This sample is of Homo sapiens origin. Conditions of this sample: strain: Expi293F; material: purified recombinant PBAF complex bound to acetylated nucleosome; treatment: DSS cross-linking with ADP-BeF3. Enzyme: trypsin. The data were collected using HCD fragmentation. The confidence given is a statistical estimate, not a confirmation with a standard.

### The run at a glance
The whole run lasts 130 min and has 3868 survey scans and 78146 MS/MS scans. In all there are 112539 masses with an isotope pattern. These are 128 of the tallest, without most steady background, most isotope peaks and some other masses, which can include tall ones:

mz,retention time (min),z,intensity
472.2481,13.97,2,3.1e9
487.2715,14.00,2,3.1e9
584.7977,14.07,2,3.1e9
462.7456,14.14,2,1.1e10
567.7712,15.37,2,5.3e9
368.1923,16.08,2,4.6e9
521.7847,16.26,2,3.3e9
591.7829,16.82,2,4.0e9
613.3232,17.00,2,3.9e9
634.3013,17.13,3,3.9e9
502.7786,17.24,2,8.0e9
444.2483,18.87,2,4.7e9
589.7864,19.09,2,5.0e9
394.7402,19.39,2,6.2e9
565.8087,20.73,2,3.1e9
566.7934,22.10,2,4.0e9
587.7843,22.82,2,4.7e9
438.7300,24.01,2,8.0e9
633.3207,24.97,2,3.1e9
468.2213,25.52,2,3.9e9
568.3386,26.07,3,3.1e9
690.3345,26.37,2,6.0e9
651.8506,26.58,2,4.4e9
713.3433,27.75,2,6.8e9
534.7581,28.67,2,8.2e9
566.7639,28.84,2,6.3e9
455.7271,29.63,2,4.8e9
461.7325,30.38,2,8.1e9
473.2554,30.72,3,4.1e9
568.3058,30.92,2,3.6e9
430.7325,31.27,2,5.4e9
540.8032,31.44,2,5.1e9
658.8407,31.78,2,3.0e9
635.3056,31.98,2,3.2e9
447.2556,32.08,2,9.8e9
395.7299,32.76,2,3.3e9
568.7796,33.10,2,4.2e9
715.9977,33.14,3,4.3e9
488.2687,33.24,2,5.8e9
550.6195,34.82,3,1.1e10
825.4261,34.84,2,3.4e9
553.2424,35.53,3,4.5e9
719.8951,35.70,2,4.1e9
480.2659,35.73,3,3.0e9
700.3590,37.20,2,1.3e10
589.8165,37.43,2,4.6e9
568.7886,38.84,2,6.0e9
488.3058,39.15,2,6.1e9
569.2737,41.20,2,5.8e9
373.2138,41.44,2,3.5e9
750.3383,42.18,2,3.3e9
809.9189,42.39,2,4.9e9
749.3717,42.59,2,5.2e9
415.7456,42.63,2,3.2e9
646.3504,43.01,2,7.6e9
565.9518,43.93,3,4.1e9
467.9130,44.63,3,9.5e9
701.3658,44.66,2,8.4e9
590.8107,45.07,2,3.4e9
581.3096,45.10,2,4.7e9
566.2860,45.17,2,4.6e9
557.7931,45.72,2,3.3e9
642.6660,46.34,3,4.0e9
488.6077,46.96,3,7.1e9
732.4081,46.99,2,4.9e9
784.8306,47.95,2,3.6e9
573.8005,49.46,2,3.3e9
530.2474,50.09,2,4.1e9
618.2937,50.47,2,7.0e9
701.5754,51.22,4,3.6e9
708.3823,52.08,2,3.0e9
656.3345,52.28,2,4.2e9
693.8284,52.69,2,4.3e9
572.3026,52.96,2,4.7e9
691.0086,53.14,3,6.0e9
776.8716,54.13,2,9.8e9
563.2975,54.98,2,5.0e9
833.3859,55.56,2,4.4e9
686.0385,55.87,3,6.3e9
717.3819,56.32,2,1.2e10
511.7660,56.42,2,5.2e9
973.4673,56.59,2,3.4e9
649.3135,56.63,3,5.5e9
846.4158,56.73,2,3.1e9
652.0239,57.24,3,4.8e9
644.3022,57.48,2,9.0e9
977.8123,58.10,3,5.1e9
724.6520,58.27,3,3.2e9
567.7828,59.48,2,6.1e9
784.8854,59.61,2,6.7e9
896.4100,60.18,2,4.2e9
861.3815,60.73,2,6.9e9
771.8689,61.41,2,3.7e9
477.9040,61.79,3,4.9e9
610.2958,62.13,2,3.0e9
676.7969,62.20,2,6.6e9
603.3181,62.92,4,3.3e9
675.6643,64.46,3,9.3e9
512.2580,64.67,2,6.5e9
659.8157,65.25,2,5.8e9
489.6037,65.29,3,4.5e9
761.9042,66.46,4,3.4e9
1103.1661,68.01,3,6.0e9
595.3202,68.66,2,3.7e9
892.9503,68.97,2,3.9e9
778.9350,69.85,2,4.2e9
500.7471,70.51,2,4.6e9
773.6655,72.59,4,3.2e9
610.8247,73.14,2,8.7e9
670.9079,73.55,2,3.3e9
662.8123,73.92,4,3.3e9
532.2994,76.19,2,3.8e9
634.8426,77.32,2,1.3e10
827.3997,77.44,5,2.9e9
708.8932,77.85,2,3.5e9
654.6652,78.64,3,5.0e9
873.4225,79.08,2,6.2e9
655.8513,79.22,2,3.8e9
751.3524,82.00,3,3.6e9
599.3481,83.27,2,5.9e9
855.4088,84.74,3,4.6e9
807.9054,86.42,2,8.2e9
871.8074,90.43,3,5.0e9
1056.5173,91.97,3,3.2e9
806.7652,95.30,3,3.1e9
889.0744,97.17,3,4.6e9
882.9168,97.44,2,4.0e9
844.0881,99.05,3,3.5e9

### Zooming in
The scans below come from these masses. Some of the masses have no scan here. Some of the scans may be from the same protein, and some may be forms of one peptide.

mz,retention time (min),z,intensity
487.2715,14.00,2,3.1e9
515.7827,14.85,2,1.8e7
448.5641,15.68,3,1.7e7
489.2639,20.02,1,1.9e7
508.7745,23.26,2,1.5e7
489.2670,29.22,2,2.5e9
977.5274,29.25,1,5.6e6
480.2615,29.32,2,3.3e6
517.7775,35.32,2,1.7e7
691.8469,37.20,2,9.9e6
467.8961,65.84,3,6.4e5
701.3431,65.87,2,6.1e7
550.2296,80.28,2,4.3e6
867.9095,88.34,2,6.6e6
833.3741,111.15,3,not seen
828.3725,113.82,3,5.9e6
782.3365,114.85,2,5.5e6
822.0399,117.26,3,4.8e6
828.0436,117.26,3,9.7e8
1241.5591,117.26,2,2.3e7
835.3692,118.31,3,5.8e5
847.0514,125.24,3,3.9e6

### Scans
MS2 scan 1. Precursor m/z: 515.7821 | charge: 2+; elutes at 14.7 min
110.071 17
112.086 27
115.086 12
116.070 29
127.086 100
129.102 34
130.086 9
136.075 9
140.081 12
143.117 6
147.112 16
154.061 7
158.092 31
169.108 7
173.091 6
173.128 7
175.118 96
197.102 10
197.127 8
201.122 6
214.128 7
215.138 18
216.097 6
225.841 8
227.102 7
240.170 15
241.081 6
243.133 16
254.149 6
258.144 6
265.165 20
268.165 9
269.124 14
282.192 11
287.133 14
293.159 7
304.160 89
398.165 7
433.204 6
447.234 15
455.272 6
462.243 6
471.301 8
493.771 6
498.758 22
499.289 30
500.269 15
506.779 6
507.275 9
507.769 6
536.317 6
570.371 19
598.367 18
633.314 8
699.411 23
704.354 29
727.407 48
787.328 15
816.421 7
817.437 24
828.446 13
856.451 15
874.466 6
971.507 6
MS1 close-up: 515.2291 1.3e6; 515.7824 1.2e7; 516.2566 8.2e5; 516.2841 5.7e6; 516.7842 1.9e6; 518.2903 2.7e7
Leading candidate: [Carbamidomethyl]-RLATVEER (confidence 90%)
From: SWI/SNF-related matrix-associated actin-dependent regulator of chromatin subfamily B member 1 (SMARCB1, Q12824)
Matched peaks:
175.118	y1+
304.160	y2+
433.204	y3+
633.314	y5+
704.354	y6+
817.437	y7+
214.128	b1+
499.289	b4+
598.367	b5+
727.407	b6+
856.451	b7+
158.092	y1-NH3+
287.133	y2-NH3+
471.301	a4+
570.371	a5+
699.411	a6+
506.779	prec-H2O++
507.275	prec-NH3++
112.086	Imm-R-NH3

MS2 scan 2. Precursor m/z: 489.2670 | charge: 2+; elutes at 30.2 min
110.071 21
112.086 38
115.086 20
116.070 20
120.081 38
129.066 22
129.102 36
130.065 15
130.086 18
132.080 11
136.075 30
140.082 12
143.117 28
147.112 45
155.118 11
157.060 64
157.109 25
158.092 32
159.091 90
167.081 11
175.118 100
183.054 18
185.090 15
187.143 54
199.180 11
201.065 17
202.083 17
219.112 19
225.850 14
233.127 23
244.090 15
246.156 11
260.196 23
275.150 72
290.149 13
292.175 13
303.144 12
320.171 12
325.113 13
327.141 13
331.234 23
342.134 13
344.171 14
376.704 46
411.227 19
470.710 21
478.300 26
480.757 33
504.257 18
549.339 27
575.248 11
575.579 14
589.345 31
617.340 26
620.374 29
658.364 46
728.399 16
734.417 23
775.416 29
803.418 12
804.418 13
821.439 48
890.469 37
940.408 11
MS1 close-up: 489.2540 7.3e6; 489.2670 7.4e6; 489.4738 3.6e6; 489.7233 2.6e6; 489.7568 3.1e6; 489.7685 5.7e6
Leading candidate: RYPSLWR (confidence 99%)
From: SWI/SNF-related matrix-associated actin-dependent regulator of chromatin subfamily B member 1 (SMARCB1, Q12824)
Matched peaks:
175.118	y1+
658.364	y5+
821.439	y6+
320.171	b2+
504.257	b4+
617.340	b5+
803.418	b6+
157.109	y1-H2O+
158.092	y1-NH3+
344.171	y2-NH3+
303.144	b2-NH3+
292.175	a2+
589.345	a5+
480.757	prec-NH3++
112.086	Imm-R-NH3
136.075	Imm-Y
159.091	Imm-W

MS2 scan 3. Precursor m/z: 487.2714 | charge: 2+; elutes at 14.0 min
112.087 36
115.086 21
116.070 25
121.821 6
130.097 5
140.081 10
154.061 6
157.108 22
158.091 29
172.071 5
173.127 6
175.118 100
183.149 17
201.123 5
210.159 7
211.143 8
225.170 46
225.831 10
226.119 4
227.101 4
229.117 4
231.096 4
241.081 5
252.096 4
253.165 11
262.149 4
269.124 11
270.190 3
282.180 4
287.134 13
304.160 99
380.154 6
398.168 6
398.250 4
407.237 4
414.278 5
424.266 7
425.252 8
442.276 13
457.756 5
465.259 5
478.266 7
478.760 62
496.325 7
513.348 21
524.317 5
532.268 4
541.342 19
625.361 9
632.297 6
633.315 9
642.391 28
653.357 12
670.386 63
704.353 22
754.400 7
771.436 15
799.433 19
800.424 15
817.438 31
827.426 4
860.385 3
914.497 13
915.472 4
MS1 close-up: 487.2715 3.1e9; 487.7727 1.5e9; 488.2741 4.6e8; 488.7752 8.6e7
Relative to scan 1, this peptide measures about 57.02 Da lighter. Recurring here: scan 1's y1+, y2+, y5+, y6+ and y7+. Moved by the same mass: that scan's b4+ to 442.276, b5+ to 541.342, b6+ to 670.386, b7+ to 799.433.
Leading candidate: RLATVEER (confidence 99%)
From: SWI/SNF-related matrix-associated actin-dependent regulator of chromatin subfamily B member 1 (SMARCB1, Q12824)
Matched peaks:
175.118	y1+
304.160	y2+
532.268	y4+
633.315	y5+
704.353	y6+
817.438	y7+
270.190	b2+
442.276	b4+
541.342	b5+
670.386	b6+
799.433	b7+
157.108	y1-H2O+
158.091	y1-NH3+
287.134	y2-NH3+
253.165	b2-NH3+
424.266	b4-H2O+
425.252	b4-NH3+
524.317	b5-NH3+
653.357	b6-NH3+
414.278	a4+
513.348	a5+
642.391	a6+
771.436	a7+
478.266	prec-H2O++
478.760	prec-NH3++
173.127	int. TV-CO
201.123	int. TV
229.117	int. VE
112.087	Imm-R-NH3

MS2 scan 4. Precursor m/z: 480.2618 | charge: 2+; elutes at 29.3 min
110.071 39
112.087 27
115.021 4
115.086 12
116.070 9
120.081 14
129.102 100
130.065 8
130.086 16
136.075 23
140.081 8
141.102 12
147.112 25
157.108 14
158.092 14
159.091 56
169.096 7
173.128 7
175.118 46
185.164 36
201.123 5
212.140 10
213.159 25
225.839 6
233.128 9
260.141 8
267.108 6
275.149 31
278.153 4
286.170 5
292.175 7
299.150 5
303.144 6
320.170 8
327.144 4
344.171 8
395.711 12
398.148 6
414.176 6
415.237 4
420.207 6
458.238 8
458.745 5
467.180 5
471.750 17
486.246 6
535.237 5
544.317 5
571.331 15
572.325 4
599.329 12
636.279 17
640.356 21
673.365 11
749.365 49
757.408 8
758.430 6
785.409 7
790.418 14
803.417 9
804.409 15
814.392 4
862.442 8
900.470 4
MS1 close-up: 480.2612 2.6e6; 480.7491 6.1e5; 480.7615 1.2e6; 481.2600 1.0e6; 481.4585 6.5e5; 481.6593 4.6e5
Against scan 2, the neutral mass is about 18.01 Da lighter. Recurring here: that scan's b2+ and y1+. Shifted by that mass: scan 2's b4+ to 486.246, b5+ to 599.329, b6+ to 785.409, y5+ to 640.356, y6+ to 803.417.
Leading candidate: RYPS[Dehydrated]LWR (confidence 85%); something else (confidence 15%)
From: SWI/SNF-related matrix-associated actin-dependent regulator of chromatin subfamily B member 1 (SMARCB1, Q12824)
Matched peaks:
175.118	y1+
640.356	y5+
803.417	y6+
320.170	b2+
486.246	b4+
599.329	b5+
785.409	b6+
157.108	y1-H2O+
158.092	y1-NH3+
344.171	y2-NH3+
303.144	b2-NH3+
292.175	a2+
571.331	a5+
471.750	prec-NH3++
112.087	Imm-R-NH3
136.075	Imm-Y
159.091	Imm-W

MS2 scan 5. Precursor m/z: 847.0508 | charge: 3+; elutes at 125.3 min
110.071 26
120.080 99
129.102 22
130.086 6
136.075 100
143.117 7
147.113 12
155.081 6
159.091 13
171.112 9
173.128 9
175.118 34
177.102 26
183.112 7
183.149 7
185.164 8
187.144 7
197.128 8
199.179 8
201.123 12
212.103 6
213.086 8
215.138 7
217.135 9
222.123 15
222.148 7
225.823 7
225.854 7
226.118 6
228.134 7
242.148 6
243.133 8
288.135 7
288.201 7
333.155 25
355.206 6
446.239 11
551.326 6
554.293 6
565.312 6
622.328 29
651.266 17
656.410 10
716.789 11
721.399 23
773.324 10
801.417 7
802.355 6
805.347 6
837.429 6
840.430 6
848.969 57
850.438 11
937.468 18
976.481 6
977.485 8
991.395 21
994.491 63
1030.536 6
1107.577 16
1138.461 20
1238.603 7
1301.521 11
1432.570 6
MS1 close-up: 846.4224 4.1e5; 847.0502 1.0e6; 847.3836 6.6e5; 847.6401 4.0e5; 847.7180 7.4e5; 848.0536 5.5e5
Leading candidate: [Carbamidomethyl]-FQLEDDGEFYMIGSEVGNYLR (confidence 50%); something else (confidence 50%)
From: SWI/SNF-related matrix-associated actin-dependent regulator of chromatin subfamily B member 1 (SMARCB1, Q12824), if the peptide is right
Matched peaks:
175.118	y1+
288.201	y2+
565.312	y4+
622.328	y5+
721.399	y6+
850.438	y7+
937.468	y8+
994.491	y9+
1107.577	y10+
554.293	y10++
1238.603	y11+
333.155	b2+
446.239	b3+
991.395	b8+
1138.461	b9+
1301.521	b10+
1432.570	b11+
976.481	y9-H2O+
177.102	a1+
143.117	int. IG-CO
171.112	int. IG
215.138	int. LE-CO
242.148	int. QL
243.133	int. LE
120.080	Imm-F
136.075	Imm-Y

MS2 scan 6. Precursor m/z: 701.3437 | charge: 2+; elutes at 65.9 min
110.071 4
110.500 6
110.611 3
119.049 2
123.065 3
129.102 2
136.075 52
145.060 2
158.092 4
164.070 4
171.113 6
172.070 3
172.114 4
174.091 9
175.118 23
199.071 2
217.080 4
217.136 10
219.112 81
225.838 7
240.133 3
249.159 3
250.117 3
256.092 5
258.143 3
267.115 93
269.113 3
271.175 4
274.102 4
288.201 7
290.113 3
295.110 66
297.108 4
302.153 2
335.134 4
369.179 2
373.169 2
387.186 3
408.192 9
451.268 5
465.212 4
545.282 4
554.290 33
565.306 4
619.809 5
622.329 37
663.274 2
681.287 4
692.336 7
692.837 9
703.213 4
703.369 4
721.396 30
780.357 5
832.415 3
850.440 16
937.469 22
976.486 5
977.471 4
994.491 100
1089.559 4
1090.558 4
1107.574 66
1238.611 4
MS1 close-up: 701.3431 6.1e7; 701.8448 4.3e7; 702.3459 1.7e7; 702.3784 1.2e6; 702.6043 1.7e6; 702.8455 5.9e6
Leading candidate: YMIGSEVGNYLR (confidence 99%)
From: SWI/SNF-related matrix-associated actin-dependent regulator of chromatin subfamily B member 1 (SMARCB1, Q12824)
Matched peaks:
175.118	y1+
288.201	y2+
451.268	y3+
565.306	y4+
622.329	y5+
721.396	y6+
850.440	y7+
937.469	y8+
994.491	y9+
1107.574	y10+
554.290	y10++
1238.611	y11+
619.809	y11++
295.110	b2+
408.192	b3+
465.212	b4+
681.287	b6+
780.357	b7+
158.092	y1-NH3+
271.175	y2-NH3+
976.486	y9-H2O+
977.471	y9-NH3+
1089.559	y10-H2O+
1090.558	y10-NH3+
545.282	y10-H2O++
663.274	b6-H2O+
267.115	a2+
692.336	prec-H2O++
692.837	prec-NH3++
145.060	int. GS
171.113	int. IG
172.070	int. GN
199.071	int. SE-H2O
217.080	int. SE
240.133	int. IGS-H2O
256.092	int. GSE-H2O
258.143	int. IGS
274.102	int. GSE
302.153	int. MIG
335.134	int. GNY
373.169	int. GSEV
387.186	int. IGSE
136.075	Imm-Y

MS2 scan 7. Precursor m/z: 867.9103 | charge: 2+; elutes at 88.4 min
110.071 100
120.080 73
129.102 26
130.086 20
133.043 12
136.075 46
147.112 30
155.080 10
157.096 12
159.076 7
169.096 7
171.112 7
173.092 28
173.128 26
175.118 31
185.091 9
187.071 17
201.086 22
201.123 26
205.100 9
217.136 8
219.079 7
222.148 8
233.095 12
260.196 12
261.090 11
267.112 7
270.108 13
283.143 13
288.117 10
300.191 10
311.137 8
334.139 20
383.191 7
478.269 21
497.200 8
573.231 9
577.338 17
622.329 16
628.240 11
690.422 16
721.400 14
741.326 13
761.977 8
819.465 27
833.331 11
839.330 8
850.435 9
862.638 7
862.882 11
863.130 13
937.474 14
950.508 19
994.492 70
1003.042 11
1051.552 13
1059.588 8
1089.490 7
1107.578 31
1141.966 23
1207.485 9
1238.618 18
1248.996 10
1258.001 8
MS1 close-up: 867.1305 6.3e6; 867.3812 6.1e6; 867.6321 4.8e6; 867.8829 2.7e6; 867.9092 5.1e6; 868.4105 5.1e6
Relative to scan 6, this peptide measures about 333.13 Da heavier. Recurring here: that scan's y1+, y5+, y6+, y7+, y8+, y9+, y10+ and y11+. Shifted by that mass: that scan's b2+ to 628.240 (b5+ here), b3+ to 741.326 (b6+ here).
Leading candidate: GEFYMIGSEVGNYLR (confidence 99%)
From: SWI/SNF-related matrix-associated actin-dependent regulator of chromatin subfamily B member 1 (SMARCB1, Q12824)
Matched peaks:
175.118	y1+
622.329	y5+
721.400	y6+
850.435	y7+
937.474	y8+
994.492	y9+
1107.578	y10+
1238.618	y11+
187.071	b2+
334.139	b3+
497.200	b4+
628.240	b5+
741.326	b6+
159.076	a2+
120.080	Imm-F
136.075	Imm-Y

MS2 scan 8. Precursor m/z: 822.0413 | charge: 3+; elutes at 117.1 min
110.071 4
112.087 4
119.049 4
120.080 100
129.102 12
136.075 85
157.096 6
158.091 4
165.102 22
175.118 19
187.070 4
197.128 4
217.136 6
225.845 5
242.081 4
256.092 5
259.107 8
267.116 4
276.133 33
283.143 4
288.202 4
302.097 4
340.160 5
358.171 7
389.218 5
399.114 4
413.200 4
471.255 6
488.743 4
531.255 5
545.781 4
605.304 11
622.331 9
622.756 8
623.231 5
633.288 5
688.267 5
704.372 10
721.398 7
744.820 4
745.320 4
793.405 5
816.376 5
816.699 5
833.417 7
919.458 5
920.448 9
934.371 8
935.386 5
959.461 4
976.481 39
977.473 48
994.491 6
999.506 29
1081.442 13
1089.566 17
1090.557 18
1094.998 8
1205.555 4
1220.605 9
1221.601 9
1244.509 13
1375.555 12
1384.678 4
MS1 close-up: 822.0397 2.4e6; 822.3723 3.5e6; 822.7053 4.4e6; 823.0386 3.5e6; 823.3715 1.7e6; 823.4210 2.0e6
Relative to scan 7, this peptide measures about 729.30 Da heavier. Recurring here: that scan's y1+, y5+ and y6+.
Leading candidate: FQLEDDGEFYMIGS[Dehydrated]EVGNYLR (confidence 65%); FQLEDDGEFYMIGSE[Dehydrated]VGNYLR (confidence 25%)
From: SWI/SNF-related matrix-associated actin-dependent regulator of chromatin subfamily B member 1 (SMARCB1, Q12824)
Matched peaks for the leading candidate:
175.118	y1+
288.202	y2+
622.331	y5+
721.398	y6+
919.458	y8+
976.481	y9+
488.743	y9++
1089.566	y10+
1220.605	y11+
1094.998	y19++
276.133	b2+
389.218	b3+
633.288	b5+
934.371	b8+
1081.442	b9+
1244.509	b10+
1375.555	b11+
158.091	y1-NH3+
605.304	y5-NH3+
704.372	y6-NH3+
833.417	y7-NH3+
959.461	y9-NH3+
259.107	b2-NH3+
129.102	int. VG-CO
157.096	int. VG
187.070	int. GE
256.092	int. GS[Dehydrated]E
302.097	int. DGE
112.087	Imm-R-NH3
120.080	Imm-F
136.075	Imm-Y
1221.601	y11+ M+1

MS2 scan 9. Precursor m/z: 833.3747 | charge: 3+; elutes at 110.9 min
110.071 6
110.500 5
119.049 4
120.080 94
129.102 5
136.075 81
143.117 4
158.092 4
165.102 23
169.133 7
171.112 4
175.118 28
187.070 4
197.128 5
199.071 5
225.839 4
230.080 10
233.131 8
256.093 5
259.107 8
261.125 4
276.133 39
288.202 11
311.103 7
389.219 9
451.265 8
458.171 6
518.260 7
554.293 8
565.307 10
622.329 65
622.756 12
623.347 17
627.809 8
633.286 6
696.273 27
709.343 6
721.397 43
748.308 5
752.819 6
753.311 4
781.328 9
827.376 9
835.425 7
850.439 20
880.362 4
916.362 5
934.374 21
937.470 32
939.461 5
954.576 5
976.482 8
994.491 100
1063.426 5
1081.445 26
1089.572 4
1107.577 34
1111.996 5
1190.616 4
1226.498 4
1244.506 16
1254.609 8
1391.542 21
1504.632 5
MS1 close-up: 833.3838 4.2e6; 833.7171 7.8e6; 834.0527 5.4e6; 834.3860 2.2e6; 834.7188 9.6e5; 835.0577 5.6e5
Compared with scan 7, this peptide measures about 763.30 Da heavier. The peaks in common include that scan's y1+, y5+, y6+, y7+, y8+, y9+ and y10+. Moved by the same mass: scan 7's b5+ to 1391.542 (b11+ here), b6+ to 1504.632 (b12+ here).
Leading candidate: FQLEDDGEFYM[Oxidation]IGSEVGNYLR (confidence 99%)
From: SWI/SNF-related matrix-associated actin-dependent regulator of chromatin subfamily B member 1 (SMARCB1, Q12824)
Matched peaks:
175.118	y1+
288.202	y2+
451.265	y3+
565.307	y4+
622.329	y5+
721.397	y6+
850.439	y7+
937.470	y8+
994.491	y9+
1107.577	y10+
554.293	y10++
1254.609	y11+
627.809	y11++
709.343	y12++
1111.996	y19++
276.133	b2+
389.219	b3+
518.260	b4+
633.286	b5+
748.308	b6+
934.374	b8+
1081.445	b9+
1244.506	b10+
1391.542	b11+
1504.632	b12+
158.092	y1-NH3+
976.482	y9-H2O+
1089.572	y10-H2O+
1190.616	y11-CH4SO+
259.107	b2-NH3+
916.362	b8-H2O+
1063.426	b9-H2O+
1226.498	b10-H2O+
827.376	prec-H2O+++
143.117	int. IG-CO
171.112	int. IG
187.070	int. GE
233.131	int. M[Oxidation]I-CO
261.125	int. M[Oxidation]I
311.103	int. YM[Oxidation]
458.171	int. FYM[Oxidation]
120.080	Imm-F
136.075	Imm-Y

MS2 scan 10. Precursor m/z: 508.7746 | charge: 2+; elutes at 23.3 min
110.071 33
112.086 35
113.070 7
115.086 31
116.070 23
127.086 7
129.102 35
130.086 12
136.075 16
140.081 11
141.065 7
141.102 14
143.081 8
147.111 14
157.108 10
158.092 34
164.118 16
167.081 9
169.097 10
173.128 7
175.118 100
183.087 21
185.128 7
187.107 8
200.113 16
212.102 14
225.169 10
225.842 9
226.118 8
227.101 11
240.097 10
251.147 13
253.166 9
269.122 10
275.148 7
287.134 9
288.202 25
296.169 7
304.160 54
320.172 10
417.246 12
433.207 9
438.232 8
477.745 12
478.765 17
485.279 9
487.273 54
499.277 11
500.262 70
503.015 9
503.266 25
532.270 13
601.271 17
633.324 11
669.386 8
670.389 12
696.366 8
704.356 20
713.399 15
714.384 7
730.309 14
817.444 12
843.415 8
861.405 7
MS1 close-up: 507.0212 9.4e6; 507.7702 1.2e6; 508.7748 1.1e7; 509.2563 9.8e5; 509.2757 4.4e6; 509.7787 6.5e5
Compared with scan 1, the neutral mass is about 14.01 Da lighter. Shared peaks include that scan's y1+, y2+, y3+, y5+, y6+ and y7+. Moved by the same mass: that scan's b1+ to 200.113, b4+ to 485.279, b6+ to 713.399.
Leading candidate: [Carbamyl]-RLATVEER (confidence 90%)
From: SWI/SNF-related matrix-associated actin-dependent regulator of chromatin subfamily B member 1 (SMARCB1, Q12824)
Matched peaks:
175.118	y1+
304.160	y2+
433.207	y3+
532.270	y4+
633.324	y5+
704.356	y6+
817.444	y7+
200.113	b1+
485.279	b4+
713.399	b6+
157.108	y1-H2O+
158.092	y1-NH3+
287.134	y2-NH3+
296.169	b2-NH3+
696.366	b6-NH3+
500.262	prec-NH3++
112.086	Imm-R-NH3

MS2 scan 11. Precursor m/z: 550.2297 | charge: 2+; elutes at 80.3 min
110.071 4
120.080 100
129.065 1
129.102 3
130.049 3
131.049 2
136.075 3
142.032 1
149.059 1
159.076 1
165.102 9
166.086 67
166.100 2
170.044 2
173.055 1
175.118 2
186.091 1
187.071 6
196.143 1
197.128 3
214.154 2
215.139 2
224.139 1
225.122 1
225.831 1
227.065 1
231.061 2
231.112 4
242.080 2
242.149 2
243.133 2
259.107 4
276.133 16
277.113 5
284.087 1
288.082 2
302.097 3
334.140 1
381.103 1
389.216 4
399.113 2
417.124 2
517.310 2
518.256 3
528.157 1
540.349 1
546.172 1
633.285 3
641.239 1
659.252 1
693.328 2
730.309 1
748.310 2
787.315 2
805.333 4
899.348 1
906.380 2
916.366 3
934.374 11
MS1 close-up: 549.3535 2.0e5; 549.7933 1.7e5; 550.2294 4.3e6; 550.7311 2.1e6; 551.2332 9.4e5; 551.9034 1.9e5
Against scan 9, the neutral mass is about 1398.66 Da lighter. The peaks in common include scan 9's b2+, b3+, b4+, b5+, b6+ and b8+.
Leading candidate: FQLEDDGEF (confidence 99%)
From: SWI/SNF-related matrix-associated actin-dependent regulator of chromatin subfamily B member 1 (SMARCB1, Q12824)
Matched peaks:
166.086	y1+
276.133	b2+
389.216	b3+
518.256	b4+
633.285	b5+
748.310	b6+
805.333	b7+
934.374	b8+
277.113	y2-H2O+
334.140	y3-H2O+
259.107	b2-NH3+
787.315	b7-H2O+
916.366	b8-H2O+
906.380	a8+
159.076	int. GE-CO
173.055	int. DG
187.071	int. GE
214.154	int. QL-CO
215.139	int. LE-CO
225.122	int. LE-H2O
231.061	int. DD
242.149	int. QL
243.133	int. LE
284.087	int. DGE-H2O
288.082	int. DDG
302.097	int. DGE
417.124	int. EDDG
120.080	Imm-F

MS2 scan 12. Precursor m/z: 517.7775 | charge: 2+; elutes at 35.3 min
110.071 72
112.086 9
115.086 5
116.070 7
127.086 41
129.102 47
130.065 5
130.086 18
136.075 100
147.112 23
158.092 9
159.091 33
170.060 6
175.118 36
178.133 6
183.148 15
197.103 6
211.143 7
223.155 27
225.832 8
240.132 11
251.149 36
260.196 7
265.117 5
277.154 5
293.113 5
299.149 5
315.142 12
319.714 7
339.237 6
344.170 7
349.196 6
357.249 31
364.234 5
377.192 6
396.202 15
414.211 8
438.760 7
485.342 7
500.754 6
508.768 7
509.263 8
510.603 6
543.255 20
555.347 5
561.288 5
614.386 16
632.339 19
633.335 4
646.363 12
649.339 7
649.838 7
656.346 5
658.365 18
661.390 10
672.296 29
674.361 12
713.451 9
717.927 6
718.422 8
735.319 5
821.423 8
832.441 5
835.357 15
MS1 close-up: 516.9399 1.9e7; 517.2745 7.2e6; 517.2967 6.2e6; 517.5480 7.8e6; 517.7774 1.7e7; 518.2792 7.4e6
Compared with scan 2, this peptide measures about 57.02 Da heavier. Recurring here: that scan's y1+, y5+ and y6+. Moved by the same mass: scan 2's b2+ to 377.192, b5+ to 674.361.
Leading candidate: [Carbamidomethyl]-RYPSLWR (confidence 70%); something else (confidence 30%)
From: SWI/SNF-related matrix-associated actin-dependent regulator of chromatin subfamily B member 1 (SMARCB1, Q12824), if the peptide is right
Matched peaks:
175.118	y1+
658.365	y5+
821.423	y6+
377.192	b2+
674.361	b5+
158.092	y1-NH3+
344.170	y2-NH3+
656.346	b5-H2O+
349.196	a2+
646.363	a5+
508.768	prec-H2O++
509.263	prec-NH3++
112.086	Imm-R-NH3
136.075	Imm-Y
159.091	Imm-W

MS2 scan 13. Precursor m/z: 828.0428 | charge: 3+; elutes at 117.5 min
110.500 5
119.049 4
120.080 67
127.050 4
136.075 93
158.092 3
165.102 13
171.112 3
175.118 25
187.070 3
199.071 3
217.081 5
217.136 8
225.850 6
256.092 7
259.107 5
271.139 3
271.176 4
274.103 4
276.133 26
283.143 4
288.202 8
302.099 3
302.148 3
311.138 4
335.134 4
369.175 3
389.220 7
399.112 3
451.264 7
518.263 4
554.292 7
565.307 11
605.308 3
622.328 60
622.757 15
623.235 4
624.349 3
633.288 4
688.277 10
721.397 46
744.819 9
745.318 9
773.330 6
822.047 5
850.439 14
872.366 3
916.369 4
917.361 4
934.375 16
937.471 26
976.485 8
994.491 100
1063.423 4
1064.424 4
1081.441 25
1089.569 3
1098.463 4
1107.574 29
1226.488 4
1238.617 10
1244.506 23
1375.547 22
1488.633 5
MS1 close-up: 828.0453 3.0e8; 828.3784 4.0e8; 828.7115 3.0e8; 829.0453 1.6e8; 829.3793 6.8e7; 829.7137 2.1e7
Compared with scan 9, this peptide measures about 16.00 Da lighter. The peaks in common include scan 9's y4+, y5+, y6+, y7+, y8+, y9+, y10+ and y10++. Shifted by that mass: scan 9's b11+ to 1375.547, b12+ to 1488.633, y11+ to 1238.617.
Leading candidate: FQLEDDGEFYMIGSEVGNYLR (confidence 99%)
From: SWI/SNF-related matrix-associated actin-dependent regulator of chromatin subfamily B member 1 (SMARCB1, Q12824)
Matched peaks:
175.118	y1+
288.202	y2+
451.264	y3+
565.307	y4+
622.328	y5+
721.397	y6+
850.439	y7+
937.471	y8+
994.491	y9+
1107.574	y10+
554.292	y10++
1238.617	y11+
276.133	b2+
389.220	b3+
518.263	b4+
633.288	b5+
934.375	b8+
1081.441	b9+
1244.506	b10+
1375.547	b11+
1488.633	b12+
158.092	y1-NH3+
271.176	y2-NH3+
605.308	y5-NH3+
976.485	y9-H2O+
1089.569	y10-H2O+
259.107	b2-NH3+
916.369	b8-H2O+
1063.423	b9-H2O+
1064.424	b9-NH3+
1226.488	b10-H2O+
822.047	prec-H2O+++
171.112	int. IG
187.070	int. GE
199.071	int. SE-H2O
217.081	int. SE
256.092	int. GSE-H2O
271.139	int. VGN
274.103	int. GSE
283.143	int. FY-CO
302.099	int. DGE
311.138	int. FY
335.134	int. GNY
120.080	Imm-F
136.075	Imm-Y

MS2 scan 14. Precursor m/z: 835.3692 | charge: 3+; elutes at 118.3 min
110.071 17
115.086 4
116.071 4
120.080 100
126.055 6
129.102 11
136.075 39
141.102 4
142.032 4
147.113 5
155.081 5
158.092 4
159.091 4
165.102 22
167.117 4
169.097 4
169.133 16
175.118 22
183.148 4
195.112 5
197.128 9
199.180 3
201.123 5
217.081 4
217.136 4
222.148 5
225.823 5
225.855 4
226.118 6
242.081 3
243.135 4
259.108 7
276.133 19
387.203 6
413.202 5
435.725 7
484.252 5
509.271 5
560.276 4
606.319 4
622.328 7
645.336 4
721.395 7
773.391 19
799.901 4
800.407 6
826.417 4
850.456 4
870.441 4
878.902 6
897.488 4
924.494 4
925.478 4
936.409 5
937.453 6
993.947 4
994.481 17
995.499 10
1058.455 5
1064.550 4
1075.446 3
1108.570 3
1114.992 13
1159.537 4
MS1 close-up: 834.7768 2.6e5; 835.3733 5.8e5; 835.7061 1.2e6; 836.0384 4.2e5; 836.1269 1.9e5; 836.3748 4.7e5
Against scan 13, the neutral mass is about 21.98 Da heavier. Recurring here: scan 13's b2+, y1+, y5+, y6+, y7+ and y9+.
Leading candidate: FQLEDDGEFYMIGSEVGNYLR and a sodium ion in place of a proton (+21.982 Da), position not fixed by the fragments (confidence 90%)
From: SWI/SNF-related matrix-associated actin-dependent regulator of chromatin subfamily B member 1 (SMARCB1, Q12824)
Matched peaks:
175.118	y1+
622.328	y5+
721.395	y6+
850.456	y7+
994.481	y9+
878.902	y15++
936.409	y16++
1058.455	y18++
1114.992	y19++
276.133	b2+
158.092	y1-NH3+
259.108	b2-NH3+
217.081	int. SE
243.135	int. LE
120.080	Imm-F
136.075	Imm-Y

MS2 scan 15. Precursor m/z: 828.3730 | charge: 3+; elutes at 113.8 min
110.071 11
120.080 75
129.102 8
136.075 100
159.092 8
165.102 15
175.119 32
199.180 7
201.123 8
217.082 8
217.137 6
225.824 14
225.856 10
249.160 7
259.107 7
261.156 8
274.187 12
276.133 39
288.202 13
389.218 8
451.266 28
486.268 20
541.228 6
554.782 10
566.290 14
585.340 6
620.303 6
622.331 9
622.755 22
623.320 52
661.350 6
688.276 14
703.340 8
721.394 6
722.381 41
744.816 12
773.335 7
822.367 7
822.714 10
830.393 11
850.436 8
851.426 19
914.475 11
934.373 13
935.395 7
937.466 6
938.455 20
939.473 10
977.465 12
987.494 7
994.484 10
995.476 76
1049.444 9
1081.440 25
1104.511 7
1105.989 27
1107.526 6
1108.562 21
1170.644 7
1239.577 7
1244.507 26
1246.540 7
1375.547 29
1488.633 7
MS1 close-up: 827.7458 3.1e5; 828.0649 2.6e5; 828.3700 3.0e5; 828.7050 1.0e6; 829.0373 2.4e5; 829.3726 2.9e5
Against scan 13, the neutral mass is about 0.99 Da heavier. Shared peaks include scan 13's b8+, b9+, b10+, b11+, b12+, y1+, y2+ and y3+. Moved by the same mass: scan 13's y4+ to 566.290, y5+ to 623.320, y6+ to 722.381, y7+ to 851.426, y8+ to 938.455.
Leading candidate: FQLEDDGEFYMIGSEVGN[Deamidated]YLR (confidence 99%)
From: SWI/SNF-related matrix-associated actin-dependent regulator of chromatin subfamily B member 1 (SMARCB1, Q12824)
Matched peaks:
175.119	y1+
288.202	y2+
451.266	y3+
566.290	y4+
623.320	y5+
722.381	y6+
851.426	y7+
938.455	y8+
995.476	y9+
1108.562	y10+
554.782	y10++
620.303	y11++
276.133	b2+
389.218	b3+
934.373	b8+
1081.440	b9+
1244.507	b10+
1375.547	b11+
1488.633	b12+
977.465	y9-H2O+
259.107	b2-NH3+
822.367	prec-H2O+++
217.082	int. SE
120.080	Imm-F
136.075	Imm-Y

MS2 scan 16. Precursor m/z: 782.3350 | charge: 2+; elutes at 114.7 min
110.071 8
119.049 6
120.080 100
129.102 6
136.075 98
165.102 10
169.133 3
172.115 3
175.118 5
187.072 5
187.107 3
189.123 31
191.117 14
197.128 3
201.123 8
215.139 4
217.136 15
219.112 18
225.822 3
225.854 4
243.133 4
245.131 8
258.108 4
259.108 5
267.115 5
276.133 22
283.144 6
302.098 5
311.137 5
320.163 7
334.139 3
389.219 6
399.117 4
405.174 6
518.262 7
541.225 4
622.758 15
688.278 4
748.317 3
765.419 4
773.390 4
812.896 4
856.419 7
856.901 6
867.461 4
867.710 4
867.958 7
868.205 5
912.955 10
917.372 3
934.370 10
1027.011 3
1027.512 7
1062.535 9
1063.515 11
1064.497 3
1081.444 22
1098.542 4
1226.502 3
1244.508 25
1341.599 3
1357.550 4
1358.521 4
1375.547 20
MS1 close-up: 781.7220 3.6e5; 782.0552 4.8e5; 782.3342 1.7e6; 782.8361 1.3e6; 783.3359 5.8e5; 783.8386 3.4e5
Against scan 11, the neutral mass is about 464.21 Da heavier. The peaks in common include scan 11's b2+, b3+, b4+, b6+ and b8+.
Leading candidate: FQLEDDGEFYMIG (confidence 99%)
From: SWI/SNF-related matrix-associated actin-dependent regulator of chromatin subfamily B member 1 (SMARCB1, Q12824)
Matched peaks:
189.123	y2+
320.163	y3+
276.133	b2+
389.219	b3+
518.262	b4+
748.317	b6+
934.370	b8+
1081.444	b9+
1244.508	b10+
1375.547	b11+
259.108	b2-NH3+
1226.502	b10-H2O+
1358.521	b11-NH3+
187.072	int. GE
215.139	int. LE-CO
217.136	int. MI-CO
243.133	int. LE
245.131	int. MI
283.144	int. FY-CO
302.098	int. DGE
311.137	int. FY
334.139	int. GEF
120.080	Imm-F
136.075	Imm-Y

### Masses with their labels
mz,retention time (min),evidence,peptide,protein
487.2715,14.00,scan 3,RLATVEER,SMARCB1
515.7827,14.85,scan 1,[Carbamidomethyl]-RLATVEER,SMARCB1
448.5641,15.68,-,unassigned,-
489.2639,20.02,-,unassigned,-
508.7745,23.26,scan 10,[Carbamyl]-RLATVEER,SMARCB1
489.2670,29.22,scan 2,RYPSLWR,SMARCB1
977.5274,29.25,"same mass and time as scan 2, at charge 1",RYPSLWR,SMARCB1
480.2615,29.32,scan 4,RYPS[Dehydrated]LWR,SMARCB1
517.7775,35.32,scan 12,[Carbamidomethyl]-RYPSLWR (uncertain),"SMARCB1, if the peptide is right"
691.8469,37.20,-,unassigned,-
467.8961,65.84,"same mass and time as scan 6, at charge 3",YMIGSEVGNYLR,SMARCB1
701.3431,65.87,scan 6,YMIGSEVGNYLR,SMARCB1
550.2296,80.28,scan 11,FQLEDDGEF,SMARCB1
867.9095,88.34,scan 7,GEFYMIGSEVGNYLR,SMARCB1
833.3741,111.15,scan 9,FQLEDDGEFYM[Oxidation]IGSEVGNYLR,SMARCB1
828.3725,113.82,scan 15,FQLEDDGEFYMIGSEVGN[Deamidated]YLR,SMARCB1
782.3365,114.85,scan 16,FQLEDDGEFYMIG,SMARCB1
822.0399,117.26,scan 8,FQLEDDGEFYMIGS[Dehydrated]EVGNYLR (site uncertain),SMARCB1
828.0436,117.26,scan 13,FQLEDDGEFYMIGSEVGNYLR,SMARCB1
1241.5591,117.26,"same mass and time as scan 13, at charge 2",FQLEDDGEFYMIGSEVGNYLR,SMARCB1
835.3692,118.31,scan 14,"FQLEDDGEFYMIGSEVGNYLR plus a sodium ion in place of a proton (+21.982 Da), site not determined",SMARCB1
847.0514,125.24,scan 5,[Carbamidomethyl]-FQLEDDGEFYMIGSEVGNYLR (uncertain),"SMARCB1, if the peptide is right"

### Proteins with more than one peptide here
- Scans 1, 2, 3, 4, 6, 7, 8, 9, 10, 11, 13, 14, 15 and 16: 7 peptides of SWI/SNF-related matrix-associated actin-dependent regulator of chromatin subfamily B member 1 (SMARCB1, Q12824). These scans cover residues 17-37 and 46-60 of its 385 residues. Scans 5 and 12 may belong here too.